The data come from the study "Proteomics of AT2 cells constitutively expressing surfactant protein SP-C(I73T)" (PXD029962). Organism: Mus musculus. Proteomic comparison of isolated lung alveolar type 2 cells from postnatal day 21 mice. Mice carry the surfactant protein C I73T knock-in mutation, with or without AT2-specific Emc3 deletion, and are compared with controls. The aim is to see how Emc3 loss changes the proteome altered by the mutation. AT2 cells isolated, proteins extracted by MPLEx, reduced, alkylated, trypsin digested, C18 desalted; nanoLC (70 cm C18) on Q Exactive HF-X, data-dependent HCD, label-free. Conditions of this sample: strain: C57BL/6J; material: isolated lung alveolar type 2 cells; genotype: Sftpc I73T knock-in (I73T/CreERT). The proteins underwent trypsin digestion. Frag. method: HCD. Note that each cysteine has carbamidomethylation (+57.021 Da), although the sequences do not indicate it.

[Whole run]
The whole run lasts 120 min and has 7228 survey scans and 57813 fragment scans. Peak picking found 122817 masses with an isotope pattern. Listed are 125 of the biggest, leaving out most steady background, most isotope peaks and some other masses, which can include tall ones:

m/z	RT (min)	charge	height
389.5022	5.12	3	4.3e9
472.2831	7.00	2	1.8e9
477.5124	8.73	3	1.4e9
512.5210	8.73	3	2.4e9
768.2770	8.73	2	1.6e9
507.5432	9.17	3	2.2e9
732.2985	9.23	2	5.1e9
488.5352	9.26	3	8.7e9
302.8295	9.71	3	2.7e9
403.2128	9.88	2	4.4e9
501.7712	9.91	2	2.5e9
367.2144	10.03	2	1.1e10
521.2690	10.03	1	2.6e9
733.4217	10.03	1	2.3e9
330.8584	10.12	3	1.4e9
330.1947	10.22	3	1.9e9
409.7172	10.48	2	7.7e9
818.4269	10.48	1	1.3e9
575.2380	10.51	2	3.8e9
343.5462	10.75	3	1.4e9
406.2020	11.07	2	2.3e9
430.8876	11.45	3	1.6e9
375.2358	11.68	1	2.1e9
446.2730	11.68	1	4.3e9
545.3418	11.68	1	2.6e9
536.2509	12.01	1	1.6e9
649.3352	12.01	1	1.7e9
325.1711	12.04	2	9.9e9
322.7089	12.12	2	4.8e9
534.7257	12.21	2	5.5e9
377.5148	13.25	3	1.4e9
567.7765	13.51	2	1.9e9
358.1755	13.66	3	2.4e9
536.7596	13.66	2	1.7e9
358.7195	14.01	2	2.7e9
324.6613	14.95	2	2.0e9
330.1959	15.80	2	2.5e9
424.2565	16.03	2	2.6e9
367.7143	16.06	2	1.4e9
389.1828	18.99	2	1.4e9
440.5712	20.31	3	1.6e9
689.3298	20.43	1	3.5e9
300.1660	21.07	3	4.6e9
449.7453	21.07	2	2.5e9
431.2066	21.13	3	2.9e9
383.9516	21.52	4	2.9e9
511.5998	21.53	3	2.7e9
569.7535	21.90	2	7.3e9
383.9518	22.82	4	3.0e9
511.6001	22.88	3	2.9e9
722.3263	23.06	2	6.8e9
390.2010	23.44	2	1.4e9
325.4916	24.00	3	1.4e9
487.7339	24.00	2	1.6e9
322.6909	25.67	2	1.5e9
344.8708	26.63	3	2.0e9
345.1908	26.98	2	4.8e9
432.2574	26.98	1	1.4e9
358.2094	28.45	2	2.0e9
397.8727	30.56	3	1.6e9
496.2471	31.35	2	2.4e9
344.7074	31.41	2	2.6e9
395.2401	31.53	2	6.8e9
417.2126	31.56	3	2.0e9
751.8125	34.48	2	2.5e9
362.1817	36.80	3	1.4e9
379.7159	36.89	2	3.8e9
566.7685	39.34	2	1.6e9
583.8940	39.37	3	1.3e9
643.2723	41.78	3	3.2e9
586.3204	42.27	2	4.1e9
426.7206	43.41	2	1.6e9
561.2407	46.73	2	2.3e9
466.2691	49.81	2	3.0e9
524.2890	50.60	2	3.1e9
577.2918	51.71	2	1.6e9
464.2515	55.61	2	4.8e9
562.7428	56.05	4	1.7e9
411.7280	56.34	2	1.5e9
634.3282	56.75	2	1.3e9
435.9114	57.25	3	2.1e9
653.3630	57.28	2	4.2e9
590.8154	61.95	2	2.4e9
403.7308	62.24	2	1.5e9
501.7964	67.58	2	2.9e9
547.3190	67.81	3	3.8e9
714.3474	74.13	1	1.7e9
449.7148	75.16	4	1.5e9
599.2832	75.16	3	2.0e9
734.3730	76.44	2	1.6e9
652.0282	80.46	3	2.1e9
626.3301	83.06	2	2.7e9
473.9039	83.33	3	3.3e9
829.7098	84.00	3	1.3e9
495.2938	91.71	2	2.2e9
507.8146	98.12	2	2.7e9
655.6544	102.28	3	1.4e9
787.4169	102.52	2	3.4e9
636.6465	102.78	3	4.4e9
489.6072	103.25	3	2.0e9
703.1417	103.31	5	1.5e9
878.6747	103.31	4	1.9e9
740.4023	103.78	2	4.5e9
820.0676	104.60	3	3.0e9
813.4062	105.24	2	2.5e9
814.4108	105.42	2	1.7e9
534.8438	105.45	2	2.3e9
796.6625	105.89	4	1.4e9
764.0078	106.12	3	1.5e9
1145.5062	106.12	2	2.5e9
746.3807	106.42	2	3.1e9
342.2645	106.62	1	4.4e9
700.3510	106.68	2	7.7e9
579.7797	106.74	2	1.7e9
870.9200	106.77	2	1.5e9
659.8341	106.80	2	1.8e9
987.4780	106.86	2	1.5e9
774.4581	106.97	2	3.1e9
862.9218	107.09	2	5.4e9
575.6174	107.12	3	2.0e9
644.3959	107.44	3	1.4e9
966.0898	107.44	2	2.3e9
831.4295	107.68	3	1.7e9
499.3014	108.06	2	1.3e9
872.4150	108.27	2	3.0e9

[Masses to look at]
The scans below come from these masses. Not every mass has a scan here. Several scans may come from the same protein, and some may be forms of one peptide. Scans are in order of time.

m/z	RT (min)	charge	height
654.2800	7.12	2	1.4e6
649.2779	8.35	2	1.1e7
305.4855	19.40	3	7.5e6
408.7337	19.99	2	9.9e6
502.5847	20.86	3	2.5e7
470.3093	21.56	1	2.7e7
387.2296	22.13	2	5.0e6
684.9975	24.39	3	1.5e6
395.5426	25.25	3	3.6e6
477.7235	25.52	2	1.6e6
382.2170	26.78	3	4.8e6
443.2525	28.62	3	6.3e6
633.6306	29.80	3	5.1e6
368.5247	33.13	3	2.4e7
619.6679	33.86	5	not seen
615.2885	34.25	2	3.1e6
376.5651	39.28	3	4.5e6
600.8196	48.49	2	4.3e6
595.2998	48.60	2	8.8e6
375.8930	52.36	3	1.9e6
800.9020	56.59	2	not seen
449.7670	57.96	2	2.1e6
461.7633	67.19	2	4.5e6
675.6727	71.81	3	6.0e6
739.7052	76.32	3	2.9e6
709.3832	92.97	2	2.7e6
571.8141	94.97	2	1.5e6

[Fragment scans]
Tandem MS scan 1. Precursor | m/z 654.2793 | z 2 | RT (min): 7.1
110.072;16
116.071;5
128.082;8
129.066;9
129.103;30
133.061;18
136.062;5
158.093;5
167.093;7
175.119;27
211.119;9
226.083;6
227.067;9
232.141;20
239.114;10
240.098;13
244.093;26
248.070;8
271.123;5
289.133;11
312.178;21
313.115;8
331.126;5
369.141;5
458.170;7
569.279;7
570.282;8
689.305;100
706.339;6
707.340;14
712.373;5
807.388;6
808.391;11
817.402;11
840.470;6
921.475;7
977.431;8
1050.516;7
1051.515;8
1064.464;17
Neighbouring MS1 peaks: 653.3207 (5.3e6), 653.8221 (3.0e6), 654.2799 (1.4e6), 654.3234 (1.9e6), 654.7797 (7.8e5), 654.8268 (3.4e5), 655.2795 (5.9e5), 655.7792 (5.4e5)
Proposed sequence: DQSCKPCAEGR (prob. 0.99)
Explained peaks:
175.119 y1
232.141 y2
689.305 y6
817.402 y7
977.431 y8
1064.464 y9
244.093 b2
331.126 b3
158.093 y1-NH3
226.083 b2-H2O
227.067 b2-NH3
313.115 b3-H2O
248.070 internal SC
289.133 internal CK
458.170 internal PCAE

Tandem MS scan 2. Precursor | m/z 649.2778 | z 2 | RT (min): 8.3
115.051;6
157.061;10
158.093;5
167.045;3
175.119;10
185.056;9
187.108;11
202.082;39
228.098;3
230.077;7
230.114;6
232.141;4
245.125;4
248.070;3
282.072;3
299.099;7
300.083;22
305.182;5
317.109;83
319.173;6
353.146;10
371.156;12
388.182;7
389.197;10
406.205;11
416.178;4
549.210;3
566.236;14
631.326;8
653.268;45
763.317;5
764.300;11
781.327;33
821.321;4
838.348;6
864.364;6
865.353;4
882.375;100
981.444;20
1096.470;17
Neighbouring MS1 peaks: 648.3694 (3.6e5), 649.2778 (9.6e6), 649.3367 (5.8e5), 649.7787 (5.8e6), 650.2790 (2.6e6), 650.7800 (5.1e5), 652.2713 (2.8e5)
Proposed sequence: SNDVTQSCSSGR (prob. 0.99)
Explained peaks:
175.119 y1
232.141 y2
319.173 y3
406.205 y4
566.236 y5
653.268 y6
781.327 y7
882.375 y8
981.444 y9
1096.470 y10
202.082 b2
317.109 b3
416.178 b4
158.093 y1-NH3
549.210 y5-NH3
763.317 y7-H2O
764.300 y7-NH3
864.364 y8-H2O
865.353 y8-NH3
185.056 b2-NH3
299.099 b3-H2O
300.083 b3-NH3
388.182 a4
230.077 internal ND
230.114 internal TQ
248.070 internal SC

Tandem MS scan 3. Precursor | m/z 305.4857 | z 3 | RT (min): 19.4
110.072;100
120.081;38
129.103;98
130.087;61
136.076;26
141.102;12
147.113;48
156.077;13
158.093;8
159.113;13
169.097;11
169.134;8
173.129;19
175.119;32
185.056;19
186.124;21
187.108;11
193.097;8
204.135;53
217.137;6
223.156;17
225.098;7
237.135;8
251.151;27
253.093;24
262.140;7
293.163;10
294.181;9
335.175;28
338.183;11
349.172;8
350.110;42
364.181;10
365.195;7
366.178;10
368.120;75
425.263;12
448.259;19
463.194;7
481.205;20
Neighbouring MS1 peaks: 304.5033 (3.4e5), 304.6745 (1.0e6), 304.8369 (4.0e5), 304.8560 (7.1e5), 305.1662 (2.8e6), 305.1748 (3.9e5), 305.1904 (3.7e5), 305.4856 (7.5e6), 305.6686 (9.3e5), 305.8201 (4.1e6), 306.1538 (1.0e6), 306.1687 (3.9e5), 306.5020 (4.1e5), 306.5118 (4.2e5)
Proposed sequence: VDDHLMGK (prob. 0.99)
Explained peaks:
147.113 y1
204.135 y2
335.175 y3
448.259 y4
293.163 y5++
129.103 y1-H2O
130.087 y1-NH3
186.124 y2-H2O
187.108 a2
366.178 internal DHL
368.120 internal DDH
481.205 internal DDHL
110.072 immonium H

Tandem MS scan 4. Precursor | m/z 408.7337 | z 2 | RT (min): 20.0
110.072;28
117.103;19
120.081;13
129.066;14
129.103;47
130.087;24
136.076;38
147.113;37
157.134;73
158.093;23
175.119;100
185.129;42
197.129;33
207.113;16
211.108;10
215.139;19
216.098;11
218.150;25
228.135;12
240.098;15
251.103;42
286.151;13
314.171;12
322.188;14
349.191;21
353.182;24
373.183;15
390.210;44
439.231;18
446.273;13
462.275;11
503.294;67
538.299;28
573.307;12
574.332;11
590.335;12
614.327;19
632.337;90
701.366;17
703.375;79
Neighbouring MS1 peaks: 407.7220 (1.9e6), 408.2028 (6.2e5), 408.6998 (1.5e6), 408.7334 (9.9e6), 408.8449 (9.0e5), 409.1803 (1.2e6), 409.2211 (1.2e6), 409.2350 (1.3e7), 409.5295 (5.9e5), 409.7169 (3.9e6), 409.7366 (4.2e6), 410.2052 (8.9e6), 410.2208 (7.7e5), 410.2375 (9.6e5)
Proposed sequence: LAELSQR (prob. 0.95)
Explained peaks:
175.119 y1
390.210 y3
503.294 y4
632.337 y5
703.375 y6
185.129 b2
314.171 b3
158.093 y1-NH3
286.151 y2-NH3
373.183 y3-NH3
614.327 y5-H2O
157.134 a2
216.098 internal SQ

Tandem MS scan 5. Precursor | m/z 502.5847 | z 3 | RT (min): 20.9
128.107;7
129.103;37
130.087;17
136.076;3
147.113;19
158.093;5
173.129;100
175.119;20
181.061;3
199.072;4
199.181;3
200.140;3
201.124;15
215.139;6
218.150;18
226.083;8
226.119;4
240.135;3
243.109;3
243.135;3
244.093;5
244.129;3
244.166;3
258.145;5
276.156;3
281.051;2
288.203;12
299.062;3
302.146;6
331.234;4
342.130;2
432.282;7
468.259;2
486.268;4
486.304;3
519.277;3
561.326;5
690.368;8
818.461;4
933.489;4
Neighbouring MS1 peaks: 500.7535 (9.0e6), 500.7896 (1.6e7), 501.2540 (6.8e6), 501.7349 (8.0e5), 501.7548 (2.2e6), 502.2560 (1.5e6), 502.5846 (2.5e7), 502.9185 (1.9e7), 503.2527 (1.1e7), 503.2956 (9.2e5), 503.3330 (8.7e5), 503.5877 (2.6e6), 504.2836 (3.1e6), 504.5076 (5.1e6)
Proposed sequence: SLENEDKEETLAK (prob. 0.99)
Explained peaks:
147.113 y1
218.150 y2
331.234 y3
432.282 y4
561.326 y5
690.368 y6
818.461 y7
933.489 y8
201.124 b2
129.103 y1-H2O
130.087 y1-NH3
200.140 y2-H2O
173.129 a2
215.139 internal TL
226.083 internal EN-H2O
240.135 internal KE-H2O
243.135 internal LE
244.093 internal EN
244.129 internal DK
258.145 internal KE

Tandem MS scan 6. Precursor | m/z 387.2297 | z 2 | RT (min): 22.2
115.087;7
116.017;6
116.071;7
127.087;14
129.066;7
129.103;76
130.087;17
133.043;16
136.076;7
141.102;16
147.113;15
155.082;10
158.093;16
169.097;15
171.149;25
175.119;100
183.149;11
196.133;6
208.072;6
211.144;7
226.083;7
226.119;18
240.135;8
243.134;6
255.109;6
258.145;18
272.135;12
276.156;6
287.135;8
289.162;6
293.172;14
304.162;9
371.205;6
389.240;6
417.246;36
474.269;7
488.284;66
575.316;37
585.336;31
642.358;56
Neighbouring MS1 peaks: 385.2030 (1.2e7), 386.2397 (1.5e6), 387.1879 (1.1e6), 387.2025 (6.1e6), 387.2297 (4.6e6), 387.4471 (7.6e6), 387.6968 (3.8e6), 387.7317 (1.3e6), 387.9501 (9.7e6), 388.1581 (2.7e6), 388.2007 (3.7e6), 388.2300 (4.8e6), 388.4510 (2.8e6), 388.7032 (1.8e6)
Proposed sequence: VVTALDR (prob. 0.80)
Explained peaks:
175.119 y1
474.269 y4
575.316 y5
158.093 y1-NH3
272.135 y2-H2O
171.149 a2

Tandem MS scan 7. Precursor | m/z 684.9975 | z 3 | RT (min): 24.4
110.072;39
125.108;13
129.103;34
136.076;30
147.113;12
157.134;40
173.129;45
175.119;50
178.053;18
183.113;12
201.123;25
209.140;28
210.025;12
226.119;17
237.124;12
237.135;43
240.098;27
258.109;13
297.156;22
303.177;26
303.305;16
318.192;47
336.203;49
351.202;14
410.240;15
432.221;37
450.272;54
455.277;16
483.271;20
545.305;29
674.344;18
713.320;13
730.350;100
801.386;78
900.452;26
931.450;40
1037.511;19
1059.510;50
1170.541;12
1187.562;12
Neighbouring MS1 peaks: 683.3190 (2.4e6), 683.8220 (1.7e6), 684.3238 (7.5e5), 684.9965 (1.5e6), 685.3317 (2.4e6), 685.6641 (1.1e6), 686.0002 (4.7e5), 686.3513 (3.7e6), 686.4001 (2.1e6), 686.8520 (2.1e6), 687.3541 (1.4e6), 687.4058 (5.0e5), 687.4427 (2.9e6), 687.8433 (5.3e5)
Proposed sequence: LSGGSGSDLQNHVAPGSGQER (prob. 0.90)
Explained peaks:
175.119 y1
432.221 y3
730.350 y7
801.386 y8
900.452 y9
1037.511 y10
201.123 b2
713.320 y7-NH3
183.113 b2-H2O
297.156 b4-H2O
173.129 a2
226.119 internal APG
110.072 immonium H

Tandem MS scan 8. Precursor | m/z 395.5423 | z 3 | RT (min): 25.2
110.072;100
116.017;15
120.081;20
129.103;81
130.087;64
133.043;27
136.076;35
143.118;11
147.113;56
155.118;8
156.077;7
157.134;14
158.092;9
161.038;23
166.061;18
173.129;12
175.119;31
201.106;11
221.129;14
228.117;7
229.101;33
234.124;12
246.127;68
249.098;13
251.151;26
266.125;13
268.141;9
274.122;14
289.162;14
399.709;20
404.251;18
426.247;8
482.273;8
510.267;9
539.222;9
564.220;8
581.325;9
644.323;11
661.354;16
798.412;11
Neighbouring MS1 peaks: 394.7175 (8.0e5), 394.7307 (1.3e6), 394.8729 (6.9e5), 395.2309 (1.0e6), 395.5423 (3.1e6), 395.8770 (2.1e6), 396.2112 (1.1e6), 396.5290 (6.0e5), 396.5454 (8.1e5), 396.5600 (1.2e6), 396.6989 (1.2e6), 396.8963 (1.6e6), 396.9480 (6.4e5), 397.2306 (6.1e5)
Proposed sequence: CIIHQESGLK (prob. 0.99)
Explained peaks:
147.113 y1
404.251 y4
661.354 y6
798.412 y7
399.709 y7++
274.122 b2
129.103 y1-H2O
130.087 y1-NH3
644.323 y6-NH3
133.043 a1
246.127 a2
251.151 internal IH
266.125 internal HQ
110.072 immonium H

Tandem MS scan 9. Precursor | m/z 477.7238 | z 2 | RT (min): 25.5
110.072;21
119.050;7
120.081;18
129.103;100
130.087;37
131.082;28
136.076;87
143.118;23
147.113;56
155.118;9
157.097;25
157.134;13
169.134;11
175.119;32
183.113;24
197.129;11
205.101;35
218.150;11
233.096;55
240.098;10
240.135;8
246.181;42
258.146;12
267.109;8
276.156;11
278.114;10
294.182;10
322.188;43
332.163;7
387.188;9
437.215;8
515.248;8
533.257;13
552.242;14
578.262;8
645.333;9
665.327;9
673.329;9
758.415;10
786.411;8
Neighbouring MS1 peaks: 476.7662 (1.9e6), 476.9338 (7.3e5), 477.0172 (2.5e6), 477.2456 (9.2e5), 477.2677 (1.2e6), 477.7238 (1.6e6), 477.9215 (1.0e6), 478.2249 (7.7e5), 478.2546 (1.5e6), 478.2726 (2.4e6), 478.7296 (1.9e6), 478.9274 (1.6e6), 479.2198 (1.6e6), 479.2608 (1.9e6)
Proposed sequence: YNVNDMAK (prob. 0.99)
Explained peaks:
147.113 y1
218.150 y2
578.262 y5
278.114 b2
129.103 y1-H2O
130.087 y1-NH3
332.163 y3-NH3
387.188 y7-H2O++
136.076 immonium Y

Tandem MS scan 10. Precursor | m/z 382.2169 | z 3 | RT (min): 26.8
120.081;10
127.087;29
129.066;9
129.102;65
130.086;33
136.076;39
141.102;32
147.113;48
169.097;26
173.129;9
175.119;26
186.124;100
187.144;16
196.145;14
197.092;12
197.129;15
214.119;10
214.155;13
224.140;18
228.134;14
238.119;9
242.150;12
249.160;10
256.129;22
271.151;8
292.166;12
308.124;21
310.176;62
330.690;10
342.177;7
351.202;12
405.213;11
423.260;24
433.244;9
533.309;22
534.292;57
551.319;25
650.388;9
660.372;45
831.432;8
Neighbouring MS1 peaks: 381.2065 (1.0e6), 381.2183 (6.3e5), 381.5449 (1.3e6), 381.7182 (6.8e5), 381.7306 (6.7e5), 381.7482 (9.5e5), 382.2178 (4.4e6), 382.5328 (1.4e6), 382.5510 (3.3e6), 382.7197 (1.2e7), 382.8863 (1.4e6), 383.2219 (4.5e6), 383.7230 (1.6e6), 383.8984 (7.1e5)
Proposed sequence: VTLNDAVEKR (prob. 0.60)
Explained peaks:
175.119 y1
831.432 y7
173.129 a2

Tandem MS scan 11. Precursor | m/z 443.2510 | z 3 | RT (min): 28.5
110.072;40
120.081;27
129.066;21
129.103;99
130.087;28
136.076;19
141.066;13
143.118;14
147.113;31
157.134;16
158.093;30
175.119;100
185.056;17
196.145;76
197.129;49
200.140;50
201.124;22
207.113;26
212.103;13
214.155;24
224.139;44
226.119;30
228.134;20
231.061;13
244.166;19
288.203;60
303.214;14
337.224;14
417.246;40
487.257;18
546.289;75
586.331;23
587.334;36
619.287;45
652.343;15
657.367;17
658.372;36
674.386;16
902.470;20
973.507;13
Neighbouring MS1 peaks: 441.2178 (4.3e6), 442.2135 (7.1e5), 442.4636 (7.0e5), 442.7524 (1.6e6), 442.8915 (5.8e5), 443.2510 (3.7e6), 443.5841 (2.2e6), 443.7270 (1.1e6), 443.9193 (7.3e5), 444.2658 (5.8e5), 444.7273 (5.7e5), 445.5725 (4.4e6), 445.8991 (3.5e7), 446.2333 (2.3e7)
Proposed sequence: QLIAGGNKEELR (prob. 0.99)
Explained peaks:
175.119 y1
288.203 y2
417.246 y3
546.289 y4
674.386 y5
902.470 y8
973.507 y9
487.257 y9++
158.093 y1-NH3
224.139 b2-H2O
337.224 b3-H2O
214.155 a2

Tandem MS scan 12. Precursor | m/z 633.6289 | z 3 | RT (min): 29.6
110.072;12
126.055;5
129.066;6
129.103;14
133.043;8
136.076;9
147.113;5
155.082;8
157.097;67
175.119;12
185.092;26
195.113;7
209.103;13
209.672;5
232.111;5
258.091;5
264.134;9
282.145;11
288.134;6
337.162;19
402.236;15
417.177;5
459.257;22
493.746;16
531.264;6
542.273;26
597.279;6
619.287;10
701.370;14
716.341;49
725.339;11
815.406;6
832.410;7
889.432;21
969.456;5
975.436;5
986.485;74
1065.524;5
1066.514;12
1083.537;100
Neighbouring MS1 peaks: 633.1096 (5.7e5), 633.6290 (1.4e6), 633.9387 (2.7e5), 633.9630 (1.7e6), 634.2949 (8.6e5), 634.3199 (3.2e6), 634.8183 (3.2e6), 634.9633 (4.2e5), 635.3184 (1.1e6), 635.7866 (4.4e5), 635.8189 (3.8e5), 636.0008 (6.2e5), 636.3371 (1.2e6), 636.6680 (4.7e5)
Proposed sequence: AHQPYGAQACVPCGPGTK (prob. 0.99)
Explained peaks:
147.113 y1
402.236 y4
459.257 y5
619.287 y6
716.341 y7
815.406 y8
975.436 y9
209.103 b2
337.162 b3
597.279 b5
725.339 b7
129.103 y1-H2O
110.072 immonium H
133.043 immonium C(cam)
136.076 immonium Y
Looks chimeric with: SPPPGMGLNQNR, 2+, precursor 634.32. Ions: y1 175.119, b2 185.092, b3 282.145, y4 531.264, y6 701.370, y7 832.410, y8 889.432, y9 986.485, y10 1083.537

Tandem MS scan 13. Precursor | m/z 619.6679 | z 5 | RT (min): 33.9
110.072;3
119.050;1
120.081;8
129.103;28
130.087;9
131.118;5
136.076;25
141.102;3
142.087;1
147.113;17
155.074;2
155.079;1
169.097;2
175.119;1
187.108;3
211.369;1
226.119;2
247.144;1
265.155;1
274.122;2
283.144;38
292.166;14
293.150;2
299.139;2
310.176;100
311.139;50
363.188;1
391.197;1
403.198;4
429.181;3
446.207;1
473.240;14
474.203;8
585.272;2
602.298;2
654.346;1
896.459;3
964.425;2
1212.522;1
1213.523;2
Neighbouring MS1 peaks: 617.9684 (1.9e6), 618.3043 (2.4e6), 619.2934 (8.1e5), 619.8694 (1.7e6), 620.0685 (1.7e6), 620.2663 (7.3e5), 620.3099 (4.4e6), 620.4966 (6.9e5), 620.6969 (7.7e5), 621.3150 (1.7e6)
Proposed sequence: LCPANYYSNKGETSCHPCDADKYSEK (prob. 0.60)
Explained peaks:
147.113 y1
363.188 y3
654.346 y5
1212.522 y10
274.122 b2
129.103 y1-H2O
130.087 y1-NH3
110.072 immonium H
136.076 immonium Y
1213.523 y10 isotope

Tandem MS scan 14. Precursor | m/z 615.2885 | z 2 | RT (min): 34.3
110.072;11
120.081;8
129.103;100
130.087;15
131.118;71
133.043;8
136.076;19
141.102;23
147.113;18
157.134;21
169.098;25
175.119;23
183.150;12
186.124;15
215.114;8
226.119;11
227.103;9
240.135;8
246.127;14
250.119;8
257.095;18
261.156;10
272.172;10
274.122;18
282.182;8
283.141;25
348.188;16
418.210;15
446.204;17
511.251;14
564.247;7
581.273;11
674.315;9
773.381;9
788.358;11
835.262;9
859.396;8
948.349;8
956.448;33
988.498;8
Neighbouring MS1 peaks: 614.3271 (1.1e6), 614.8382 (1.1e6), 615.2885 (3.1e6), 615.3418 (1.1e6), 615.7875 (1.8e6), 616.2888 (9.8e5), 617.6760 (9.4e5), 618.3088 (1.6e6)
Proposed sequence: LCPANYYSNK (prob. 0.99)
Explained peaks:
147.113 y1
261.156 y2
348.188 y3
511.251 y4
674.315 y5
788.358 y6
859.396 y7
956.448 y8
274.122 b2
129.103 y1-H2O
130.087 y1-NH3
246.127 a2
283.141 internal PAN
446.204 internal PANY
133.043 immonium C(cam)
136.076 immonium Y

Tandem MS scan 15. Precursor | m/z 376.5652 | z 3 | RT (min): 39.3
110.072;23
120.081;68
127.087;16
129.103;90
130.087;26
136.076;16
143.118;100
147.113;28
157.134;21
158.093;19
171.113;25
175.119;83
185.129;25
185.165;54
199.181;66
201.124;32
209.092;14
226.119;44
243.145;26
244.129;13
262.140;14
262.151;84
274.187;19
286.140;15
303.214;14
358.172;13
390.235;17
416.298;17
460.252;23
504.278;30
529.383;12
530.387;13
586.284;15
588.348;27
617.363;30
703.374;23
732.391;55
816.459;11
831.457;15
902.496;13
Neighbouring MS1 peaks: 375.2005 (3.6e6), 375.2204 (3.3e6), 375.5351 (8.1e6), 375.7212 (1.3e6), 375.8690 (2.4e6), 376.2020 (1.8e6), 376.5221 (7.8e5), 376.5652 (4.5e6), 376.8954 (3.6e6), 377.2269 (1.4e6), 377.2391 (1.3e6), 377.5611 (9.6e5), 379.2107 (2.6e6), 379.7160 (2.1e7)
Proposed sequence: VIVLDKGEVR (prob. 0.99)
Explained peaks:
175.119 y1
274.187 y2
460.252 y4
588.348 y5
703.374 y6
816.459 y7
158.093 y1-NH3
185.165 a2
286.140 internal GEV

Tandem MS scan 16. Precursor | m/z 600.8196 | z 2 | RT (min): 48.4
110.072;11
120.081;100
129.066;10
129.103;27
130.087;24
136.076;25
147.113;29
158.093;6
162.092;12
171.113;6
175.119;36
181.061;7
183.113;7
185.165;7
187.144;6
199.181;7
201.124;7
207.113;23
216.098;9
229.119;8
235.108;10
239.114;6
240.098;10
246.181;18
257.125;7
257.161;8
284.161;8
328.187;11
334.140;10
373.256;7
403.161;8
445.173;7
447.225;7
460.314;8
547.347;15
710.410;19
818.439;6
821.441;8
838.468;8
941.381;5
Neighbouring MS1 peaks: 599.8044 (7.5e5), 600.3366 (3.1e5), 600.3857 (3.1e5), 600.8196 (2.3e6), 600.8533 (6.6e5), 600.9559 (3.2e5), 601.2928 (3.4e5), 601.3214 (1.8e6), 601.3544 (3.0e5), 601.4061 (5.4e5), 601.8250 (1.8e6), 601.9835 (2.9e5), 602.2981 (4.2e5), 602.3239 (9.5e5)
Proposed sequence: FSQQYSTIVK (prob. 0.99)
Explained peaks:
147.113 y1
246.181 y2
460.314 y4
547.347 y5
710.410 y6
838.468 y7
235.108 b2
129.103 y1-H2O
130.087 y1-NH3
821.441 y7-NH3
207.113 a2
216.098 internal SQ
257.125 internal QQ
120.081 immonium F
136.076 immonium Y

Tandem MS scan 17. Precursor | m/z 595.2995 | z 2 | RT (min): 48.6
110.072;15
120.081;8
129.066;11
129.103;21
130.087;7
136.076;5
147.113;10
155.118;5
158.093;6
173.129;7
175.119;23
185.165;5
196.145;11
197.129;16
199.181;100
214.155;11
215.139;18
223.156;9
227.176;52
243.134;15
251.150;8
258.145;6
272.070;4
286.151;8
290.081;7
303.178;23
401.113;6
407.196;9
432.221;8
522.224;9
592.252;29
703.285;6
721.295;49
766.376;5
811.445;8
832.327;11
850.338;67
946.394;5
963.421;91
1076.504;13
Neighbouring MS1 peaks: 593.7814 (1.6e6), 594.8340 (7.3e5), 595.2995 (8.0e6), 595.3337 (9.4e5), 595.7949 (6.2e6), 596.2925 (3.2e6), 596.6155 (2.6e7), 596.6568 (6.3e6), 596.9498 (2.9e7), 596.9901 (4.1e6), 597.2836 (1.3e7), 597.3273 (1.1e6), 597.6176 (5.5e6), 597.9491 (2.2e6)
Proposed sequence: LLLEECEQR (prob. 0.99)
Explained peaks:
175.119 y1
303.178 y2
432.221 y3
592.252 y4
721.295 y5
850.338 y6
963.421 y7
1076.504 y8
227.176 b2
158.093 y1-NH3
286.151 y2-NH3
703.285 y5-H2O
832.327 y6-H2O
946.394 y7-NH3
199.181 a2
215.139 internal LE-CO
243.134 internal LE
272.070 internal EC-H2O
290.081 internal EC

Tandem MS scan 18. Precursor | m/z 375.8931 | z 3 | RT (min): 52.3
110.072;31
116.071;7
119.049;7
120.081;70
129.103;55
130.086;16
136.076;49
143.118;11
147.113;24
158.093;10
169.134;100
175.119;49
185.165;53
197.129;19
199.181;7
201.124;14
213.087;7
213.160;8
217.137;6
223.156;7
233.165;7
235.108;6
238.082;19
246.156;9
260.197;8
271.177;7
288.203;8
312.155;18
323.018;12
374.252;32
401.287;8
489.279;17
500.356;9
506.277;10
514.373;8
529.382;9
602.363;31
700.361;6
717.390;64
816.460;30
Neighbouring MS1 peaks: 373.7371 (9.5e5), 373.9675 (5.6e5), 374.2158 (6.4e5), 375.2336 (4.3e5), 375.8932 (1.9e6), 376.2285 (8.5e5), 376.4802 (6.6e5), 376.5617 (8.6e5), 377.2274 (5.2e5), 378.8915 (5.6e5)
Proposed sequence: VLPVDLDKAR (prob. 0.99)
Explained peaks:
175.119 y1
246.156 y2
374.252 y3
489.279 y4
602.363 y5
717.390 y6
816.460 y7
213.160 b2
158.093 y1-NH3
700.361 y6-NH3
185.165 a2
312.155 internal PVD

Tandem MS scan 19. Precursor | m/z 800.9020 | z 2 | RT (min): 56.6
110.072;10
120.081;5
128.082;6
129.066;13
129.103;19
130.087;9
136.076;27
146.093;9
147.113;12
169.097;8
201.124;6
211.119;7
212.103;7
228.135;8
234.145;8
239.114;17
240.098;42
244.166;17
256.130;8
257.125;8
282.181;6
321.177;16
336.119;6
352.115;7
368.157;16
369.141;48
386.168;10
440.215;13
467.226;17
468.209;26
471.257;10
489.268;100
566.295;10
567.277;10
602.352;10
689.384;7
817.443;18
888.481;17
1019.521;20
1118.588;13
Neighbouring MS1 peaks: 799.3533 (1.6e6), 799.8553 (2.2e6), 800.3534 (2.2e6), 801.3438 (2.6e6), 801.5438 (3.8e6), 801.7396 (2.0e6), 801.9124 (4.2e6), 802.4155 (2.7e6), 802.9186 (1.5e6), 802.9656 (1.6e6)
Proposed sequence: no reliable match

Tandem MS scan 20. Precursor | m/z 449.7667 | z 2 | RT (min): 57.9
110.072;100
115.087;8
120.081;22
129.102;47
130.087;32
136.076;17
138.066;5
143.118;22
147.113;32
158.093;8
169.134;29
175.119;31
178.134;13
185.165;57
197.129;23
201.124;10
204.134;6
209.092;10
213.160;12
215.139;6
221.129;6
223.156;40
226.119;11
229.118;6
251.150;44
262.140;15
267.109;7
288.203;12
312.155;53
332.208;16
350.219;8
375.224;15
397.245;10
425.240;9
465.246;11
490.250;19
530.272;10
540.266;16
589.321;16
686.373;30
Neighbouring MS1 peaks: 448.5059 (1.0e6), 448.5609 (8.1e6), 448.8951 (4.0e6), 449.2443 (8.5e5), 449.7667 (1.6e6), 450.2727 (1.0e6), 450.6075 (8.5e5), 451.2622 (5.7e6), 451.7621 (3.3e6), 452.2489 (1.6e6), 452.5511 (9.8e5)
Against scan 18, the neutral mass is about 227.14 Da lighter. Recurring here: that scan's b2. Shifted by that mass: that scan's y3 to 147.113 (y1 here), y4 to 262.140 (y2 here), y5 to 375.224 (y3 here), y6 to 490.250 (y4 here), y7 to 589.321 (y5 here).
Proposed sequence: VLPVDLDK (prob. 0.99)
Explained peaks:
147.113 y1
262.140 y2
375.224 y3
490.250 y4
589.321 y5
686.373 y6
213.160 b2
129.102 y1-H2O
130.087 y1-NH3
185.165 a2
312.155 internal PVD
425.240 internal LPVD
540.266 internal PVDLD

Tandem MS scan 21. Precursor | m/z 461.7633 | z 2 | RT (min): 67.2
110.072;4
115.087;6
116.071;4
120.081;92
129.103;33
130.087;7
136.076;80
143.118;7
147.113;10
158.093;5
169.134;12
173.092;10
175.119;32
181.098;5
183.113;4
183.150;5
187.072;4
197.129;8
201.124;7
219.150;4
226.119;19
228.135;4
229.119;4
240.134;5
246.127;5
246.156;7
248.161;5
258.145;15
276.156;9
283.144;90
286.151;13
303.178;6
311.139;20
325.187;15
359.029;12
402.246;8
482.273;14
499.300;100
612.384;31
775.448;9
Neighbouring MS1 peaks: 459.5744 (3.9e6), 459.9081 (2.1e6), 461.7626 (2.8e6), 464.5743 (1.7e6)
Proposed sequence: FYIPVQR (prob. 0.99)
Explained peaks:
175.119 y1
303.178 y2
402.246 y3
499.300 y4
612.384 y5
775.448 y6
311.139 b2
158.093 y1-NH3
286.151 y2-NH3
482.273 y4-NH3
283.144 a2
169.134 internal PV-CO
197.129 internal PV
228.135 internal VQ
325.187 internal PVQ
120.081 immonium F
136.076 immonium Y

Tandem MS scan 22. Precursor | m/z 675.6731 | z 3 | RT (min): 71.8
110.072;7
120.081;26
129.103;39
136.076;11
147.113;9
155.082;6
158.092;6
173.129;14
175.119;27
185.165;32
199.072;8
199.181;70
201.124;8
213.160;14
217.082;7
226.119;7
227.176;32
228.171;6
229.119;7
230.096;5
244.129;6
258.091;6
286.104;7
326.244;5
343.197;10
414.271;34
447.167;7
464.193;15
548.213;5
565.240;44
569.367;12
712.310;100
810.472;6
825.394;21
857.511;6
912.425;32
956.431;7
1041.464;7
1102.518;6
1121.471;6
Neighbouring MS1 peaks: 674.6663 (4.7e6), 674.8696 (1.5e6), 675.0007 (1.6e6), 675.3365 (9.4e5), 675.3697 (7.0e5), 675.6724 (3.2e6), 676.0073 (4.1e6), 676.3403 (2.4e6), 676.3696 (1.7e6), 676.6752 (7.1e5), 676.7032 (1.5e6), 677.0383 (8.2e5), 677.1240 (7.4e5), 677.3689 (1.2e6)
Proposed sequence: IIVKDPGSSSESIFTCER (prob. 0.99)
Explained peaks:
175.119 y1
464.193 y3
565.240 y4
712.310 y5
825.394 y6
912.425 y7
1041.464 y8
227.176 b2
326.244 b3
569.367 b5
810.472 b8
158.092 y1-NH3
447.167 y3-NH3
548.213 y4-NH3
199.181 a2
155.082 internal PG
173.129 internal SI-CO
185.165 internal IV-CO
199.072 internal SE-H2O
201.124 internal SI
213.160 internal IV
217.082 internal SE
228.171 internal VK
244.129 internal KD
343.197 internal VKD
120.081 immonium F

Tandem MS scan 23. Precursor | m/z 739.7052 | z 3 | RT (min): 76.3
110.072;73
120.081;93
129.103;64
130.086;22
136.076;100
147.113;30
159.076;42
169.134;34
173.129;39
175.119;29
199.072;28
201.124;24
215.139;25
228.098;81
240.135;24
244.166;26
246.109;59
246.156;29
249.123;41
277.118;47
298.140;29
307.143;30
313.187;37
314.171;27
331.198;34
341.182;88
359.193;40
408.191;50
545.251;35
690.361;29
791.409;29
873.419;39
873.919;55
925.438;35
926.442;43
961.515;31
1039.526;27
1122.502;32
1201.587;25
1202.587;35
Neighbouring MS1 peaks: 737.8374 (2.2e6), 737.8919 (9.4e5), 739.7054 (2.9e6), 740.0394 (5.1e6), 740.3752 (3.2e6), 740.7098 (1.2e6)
Proposed sequence: TGSILPPVGSSVGSVNGYHTCK (prob. 0.90)
Explained peaks:
147.113 y1
307.143 y2
408.191 y3
545.251 y4
1122.502 y10
873.419 y17++
159.076 b2
246.109 b3
359.193 b4
129.103 y1-H2O
130.086 y1-NH3
228.098 b3-H2O
341.182 b4-H2O
331.198 a4
173.129 internal SI-CO
201.124 internal SI
110.072 immonium H
136.076 immonium Y
873.919 y17++ isotope

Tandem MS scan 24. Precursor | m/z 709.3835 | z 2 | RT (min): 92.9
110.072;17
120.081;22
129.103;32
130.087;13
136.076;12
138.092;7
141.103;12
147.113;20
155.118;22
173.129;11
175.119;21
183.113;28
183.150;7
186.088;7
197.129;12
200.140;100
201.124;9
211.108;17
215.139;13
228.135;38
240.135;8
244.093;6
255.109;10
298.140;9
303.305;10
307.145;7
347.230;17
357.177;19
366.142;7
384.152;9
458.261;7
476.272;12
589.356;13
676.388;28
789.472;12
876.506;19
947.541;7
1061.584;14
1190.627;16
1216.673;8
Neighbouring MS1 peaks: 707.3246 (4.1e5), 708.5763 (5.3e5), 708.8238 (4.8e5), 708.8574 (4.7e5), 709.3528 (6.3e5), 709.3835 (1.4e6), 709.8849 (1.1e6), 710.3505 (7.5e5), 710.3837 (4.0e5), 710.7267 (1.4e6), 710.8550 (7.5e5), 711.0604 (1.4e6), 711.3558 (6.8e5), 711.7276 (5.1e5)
Proposed sequence: NLENASISLESLK (prob. 0.99)
Explained peaks:
147.113 y1
347.230 y3
476.272 y4
589.356 y5
676.388 y6
789.472 y7
876.506 y8
947.541 y9
1061.584 y10
1190.627 y11
228.135 b2
357.177 b3
129.103 y1-H2O
130.087 y1-NH3
458.261 y4-H2O
211.108 b2-NH3
200.140 a2
173.129 internal SI-CO
183.113 internal SI-H2O
186.088 internal NA
201.124 internal SI
244.093 internal EN

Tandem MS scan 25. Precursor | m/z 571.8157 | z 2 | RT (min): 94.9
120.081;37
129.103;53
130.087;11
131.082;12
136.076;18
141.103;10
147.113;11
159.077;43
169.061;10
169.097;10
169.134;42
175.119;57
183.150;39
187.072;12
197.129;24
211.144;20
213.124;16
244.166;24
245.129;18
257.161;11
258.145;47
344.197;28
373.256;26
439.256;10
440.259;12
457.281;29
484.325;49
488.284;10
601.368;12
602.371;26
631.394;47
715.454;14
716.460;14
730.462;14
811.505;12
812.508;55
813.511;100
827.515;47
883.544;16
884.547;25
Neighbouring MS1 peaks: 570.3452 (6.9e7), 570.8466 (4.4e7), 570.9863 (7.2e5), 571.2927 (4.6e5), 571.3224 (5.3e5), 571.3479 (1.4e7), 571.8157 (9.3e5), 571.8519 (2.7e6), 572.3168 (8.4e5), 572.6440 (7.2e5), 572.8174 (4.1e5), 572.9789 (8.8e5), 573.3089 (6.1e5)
Proposed sequence: EGEPVFPLVR (prob. 0.99)
Explained peaks:
175.119 y1
484.325 y4
631.394 y5
730.462 y6
827.515 y7
187.072 b2
257.161 y2-NH3
169.061 b2-H2O
159.077 a2
344.197 internal PVF
457.281 internal VFPL
120.081 immonium F
Looks chimeric with: TGVAPIIDVVR, 2+, precursor 570.34. Ions: b3 258.145, y3 373.256, y4 488.284, y5 601.368, y7 811.505

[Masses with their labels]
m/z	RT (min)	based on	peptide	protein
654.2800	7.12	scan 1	DQSCKPCAEGR	Elapor1
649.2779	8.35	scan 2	SNDVTQSCSSGR	Elapor1
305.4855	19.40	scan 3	VDDHLMGK	Luc7l3
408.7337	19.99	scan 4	LAELSQR	Macf1
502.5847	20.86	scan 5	SLENEDKEETLAK	Macf1
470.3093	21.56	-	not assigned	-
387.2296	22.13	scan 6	VVTALDR (uncertain)	Pxn, if the peptide is right
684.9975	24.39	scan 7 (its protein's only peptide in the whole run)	LSGGSGSDLQNHVAPGSGQER	Kmt2d (rests on one peptide)
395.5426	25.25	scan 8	CIIHQESGLK	Macf1
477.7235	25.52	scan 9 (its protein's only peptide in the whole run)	YNVNDMAK	Scgb1c1 (rests on one peptide)
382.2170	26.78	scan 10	VTLNDAVEKR (uncertain)	Macf1, if the peptide is right
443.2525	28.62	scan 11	QLIAGGNKEELR	Pgm2
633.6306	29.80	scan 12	AHQPYGAQACVPCGPGTK	Elapor1
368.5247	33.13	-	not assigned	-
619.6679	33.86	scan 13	LCPANYYSNKGETSCHPCDADKYSEK (uncertain)	Elapor1, if the peptide is right
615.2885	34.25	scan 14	LCPANYYSNK	Elapor1
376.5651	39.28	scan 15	VIVLDKGEVR	Abcc1
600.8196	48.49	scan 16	FSQQYSTIVK	Macf1
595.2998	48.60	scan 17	LLLEECEQR	Macf1
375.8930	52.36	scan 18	VLPVDLDKAR	Rp1
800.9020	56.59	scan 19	not assigned	-
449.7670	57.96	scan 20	VLPVDLDK	Rp1
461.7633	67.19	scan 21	FYIPVQR	Rp1
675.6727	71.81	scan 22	IIVKDPGSSSESIFTCER	Rp1
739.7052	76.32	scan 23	TGSILPPVGSSVGSVNGYHTCK	Macf1
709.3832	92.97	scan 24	NLENASISLESLK	Rp1
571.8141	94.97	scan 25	EGEPVFPLVR	Rp1

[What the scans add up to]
- Scans 1, 2, 12 and 14: 4 peptides of Endosome/lysosome-associated apoptosis and autophagy regulator 1 (Elapor1, A2AFS3). These scans cover residues 105-115, 290-299, 625-642 and 797-808 of its 1009 residues. Scan 13 may belong here too.
- Scans 4, 5, 8, 16, 17 and 23: 6 peptides of Microtubule-actin cross-linking factor 1, isoforms 1/2/3/4 (Macf1, Q9QXZ0). These scans cover residues 1035-1047, 1058-1066, 1339-1348, 1722-1731, 4157-4163 and 4371-4392 of its 7354 residues. Scan 10 may belong here too.
- Scans 18, 20, 21, 22, 24 and 25: 6 peptides of Oxygen-regulated protein 1 (Rp1, A0A140LHJ6). These scans cover residues 121-130, 371-377, 760-772, 975-984 and 1067-1084 of its 1371 residues.